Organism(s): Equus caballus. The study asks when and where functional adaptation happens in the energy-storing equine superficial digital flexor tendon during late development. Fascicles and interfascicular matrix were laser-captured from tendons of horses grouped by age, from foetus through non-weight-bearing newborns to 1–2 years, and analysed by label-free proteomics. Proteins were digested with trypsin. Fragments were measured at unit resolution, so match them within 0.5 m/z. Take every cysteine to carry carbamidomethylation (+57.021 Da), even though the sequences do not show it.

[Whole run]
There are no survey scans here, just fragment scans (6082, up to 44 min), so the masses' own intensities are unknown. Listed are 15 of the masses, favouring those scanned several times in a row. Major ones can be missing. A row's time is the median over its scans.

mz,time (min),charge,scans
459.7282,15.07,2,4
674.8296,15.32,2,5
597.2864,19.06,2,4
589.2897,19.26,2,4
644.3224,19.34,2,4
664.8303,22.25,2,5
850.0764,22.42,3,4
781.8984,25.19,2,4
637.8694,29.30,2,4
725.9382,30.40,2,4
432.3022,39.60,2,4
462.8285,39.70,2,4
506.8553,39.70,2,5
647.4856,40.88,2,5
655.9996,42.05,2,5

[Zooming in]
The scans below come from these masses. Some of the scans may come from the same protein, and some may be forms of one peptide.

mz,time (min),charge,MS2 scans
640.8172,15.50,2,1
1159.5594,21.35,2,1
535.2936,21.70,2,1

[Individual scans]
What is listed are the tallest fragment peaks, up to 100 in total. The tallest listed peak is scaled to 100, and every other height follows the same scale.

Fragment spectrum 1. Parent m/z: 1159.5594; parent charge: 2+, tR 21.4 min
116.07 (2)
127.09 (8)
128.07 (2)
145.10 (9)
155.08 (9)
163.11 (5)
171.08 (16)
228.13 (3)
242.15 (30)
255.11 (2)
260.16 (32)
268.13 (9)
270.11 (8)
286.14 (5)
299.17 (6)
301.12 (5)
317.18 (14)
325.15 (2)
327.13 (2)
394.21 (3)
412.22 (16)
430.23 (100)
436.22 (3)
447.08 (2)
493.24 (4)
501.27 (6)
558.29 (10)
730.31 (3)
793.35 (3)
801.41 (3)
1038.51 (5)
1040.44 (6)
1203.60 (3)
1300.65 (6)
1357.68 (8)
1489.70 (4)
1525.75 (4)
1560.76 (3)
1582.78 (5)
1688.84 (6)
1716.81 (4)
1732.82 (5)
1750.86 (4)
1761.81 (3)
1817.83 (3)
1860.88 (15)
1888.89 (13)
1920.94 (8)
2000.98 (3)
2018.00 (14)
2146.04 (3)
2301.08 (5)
Interpretation: AGMPGPP(+15.99)GPVGPKGENGSVGEP(+15.99)GP(+15.99)K [very low]; alternatively ATQGEQDNYEM(+15.99)HVRAANIVR [very low]
From: Surfactant protein D (SFTPD, A0A9L0SW71), if the peptide is right
Fragment annotation (best match): 430.23 -> y_4, 260.16 -> y_2, 242.15 -> y_2-H2O or b_3-H2O, 412.22 -> y_4-H2O, 1860.88 -> a_21, 317.18 -> y_3, 1888.89 -> b_21, 299.17 -> y_3-H2O, 493.24 -> b_6-H2O, 730.31 -> b_16++

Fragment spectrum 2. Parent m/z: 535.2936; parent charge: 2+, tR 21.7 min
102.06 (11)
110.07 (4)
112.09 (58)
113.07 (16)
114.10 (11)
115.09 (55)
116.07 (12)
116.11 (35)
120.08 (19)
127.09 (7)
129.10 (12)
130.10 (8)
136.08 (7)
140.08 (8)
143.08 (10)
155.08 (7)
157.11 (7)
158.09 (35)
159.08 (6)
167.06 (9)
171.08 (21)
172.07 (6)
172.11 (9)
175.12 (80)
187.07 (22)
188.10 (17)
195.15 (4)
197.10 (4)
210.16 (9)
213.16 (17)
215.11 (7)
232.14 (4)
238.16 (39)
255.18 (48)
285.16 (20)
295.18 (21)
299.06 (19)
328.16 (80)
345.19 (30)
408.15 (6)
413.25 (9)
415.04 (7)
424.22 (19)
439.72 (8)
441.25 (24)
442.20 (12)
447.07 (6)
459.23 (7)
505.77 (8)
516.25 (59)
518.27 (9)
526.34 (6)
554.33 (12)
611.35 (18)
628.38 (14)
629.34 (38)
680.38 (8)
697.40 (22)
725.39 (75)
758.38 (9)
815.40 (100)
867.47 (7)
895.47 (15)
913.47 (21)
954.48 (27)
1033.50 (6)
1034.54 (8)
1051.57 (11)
Interpretation: DVPELRAGGR [very high]
From: Dual specificity mitogen-activated protein kinase kinase 2 (MAP2K2, A0A9L0SF07)
Fragment annotation: 175.12 -> y_1, 516.25 -> y_5, 629.34 -> y_6, 158.09 -> y_1-NH3, 954.48 -> y_9, 441.25 -> b_4, 187.07 -> a_2, 611.35 -> y_6-H2O, 895.47 -> b_9, 554.33 -> b_5, 413.25 -> a_4, 758.38 -> y_7, 157.11 -> y_1-H2O, 867.47 -> a_9, 197.10 -> b_2-H2O, 232.14 -> y_2

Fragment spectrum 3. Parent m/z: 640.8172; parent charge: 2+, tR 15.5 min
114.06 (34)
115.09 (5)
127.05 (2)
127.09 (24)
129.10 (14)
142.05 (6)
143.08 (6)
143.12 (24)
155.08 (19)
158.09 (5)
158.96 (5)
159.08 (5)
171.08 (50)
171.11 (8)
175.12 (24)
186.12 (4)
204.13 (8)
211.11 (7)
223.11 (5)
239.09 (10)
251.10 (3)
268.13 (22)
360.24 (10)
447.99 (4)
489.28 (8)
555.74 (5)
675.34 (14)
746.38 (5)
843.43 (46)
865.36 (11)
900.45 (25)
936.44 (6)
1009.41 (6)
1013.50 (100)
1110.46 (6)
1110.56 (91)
Interpretation: GLPGP(+15.99)P(+15.99)GPQGESR [very low]; alternatively GLP(+15.99)GPP(+15.99)GPQGESR [very low]; alternatively GLP(+15.99)GPPGP(+15.99)QGESR [very low]; alternatively GLPGP(+15.99)PGP(+15.99)QGESR [very low]
These differ only in where the modification sits.
From: Collagen alpha-1(XII) chain (COL12A1, A0A3Q2HPX3), if the peptide is right
Fragment annotation (best match): 1013.50 -> y_10, 1110.56 -> y_11, 171.08 -> b_2, 843.43 -> y_8, 175.12 -> y_1, 143.12 -> a_2, 268.13 -> b_3, 555.74 -> y_11++, 158.09 -> y_1-NH3, 251.10 -> b_3-NH3

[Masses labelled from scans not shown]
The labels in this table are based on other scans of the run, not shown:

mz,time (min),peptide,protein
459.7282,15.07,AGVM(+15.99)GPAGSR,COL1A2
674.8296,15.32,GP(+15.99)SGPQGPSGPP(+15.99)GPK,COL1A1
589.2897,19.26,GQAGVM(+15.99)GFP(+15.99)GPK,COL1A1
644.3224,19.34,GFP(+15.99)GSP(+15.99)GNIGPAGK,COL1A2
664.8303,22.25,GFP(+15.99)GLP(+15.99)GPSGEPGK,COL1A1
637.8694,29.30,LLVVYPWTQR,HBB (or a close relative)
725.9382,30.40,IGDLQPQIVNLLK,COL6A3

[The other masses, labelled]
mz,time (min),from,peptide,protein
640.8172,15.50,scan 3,GLPGP(+15.99)P(+15.99)GPQGESR (only a guess),"COL12A1, if the peptide is right"
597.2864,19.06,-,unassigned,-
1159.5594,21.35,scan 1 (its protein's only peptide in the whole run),AGMPGPP(+15.99)GPVGPKGENGSVGEP(+15.99)GP(+15.99)K (only a guess),"SFTPD, if the peptide is right (rests on one peptide)"
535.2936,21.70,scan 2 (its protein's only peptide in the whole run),DVPELRAGGR,MAP2K2 (rests on one peptide)
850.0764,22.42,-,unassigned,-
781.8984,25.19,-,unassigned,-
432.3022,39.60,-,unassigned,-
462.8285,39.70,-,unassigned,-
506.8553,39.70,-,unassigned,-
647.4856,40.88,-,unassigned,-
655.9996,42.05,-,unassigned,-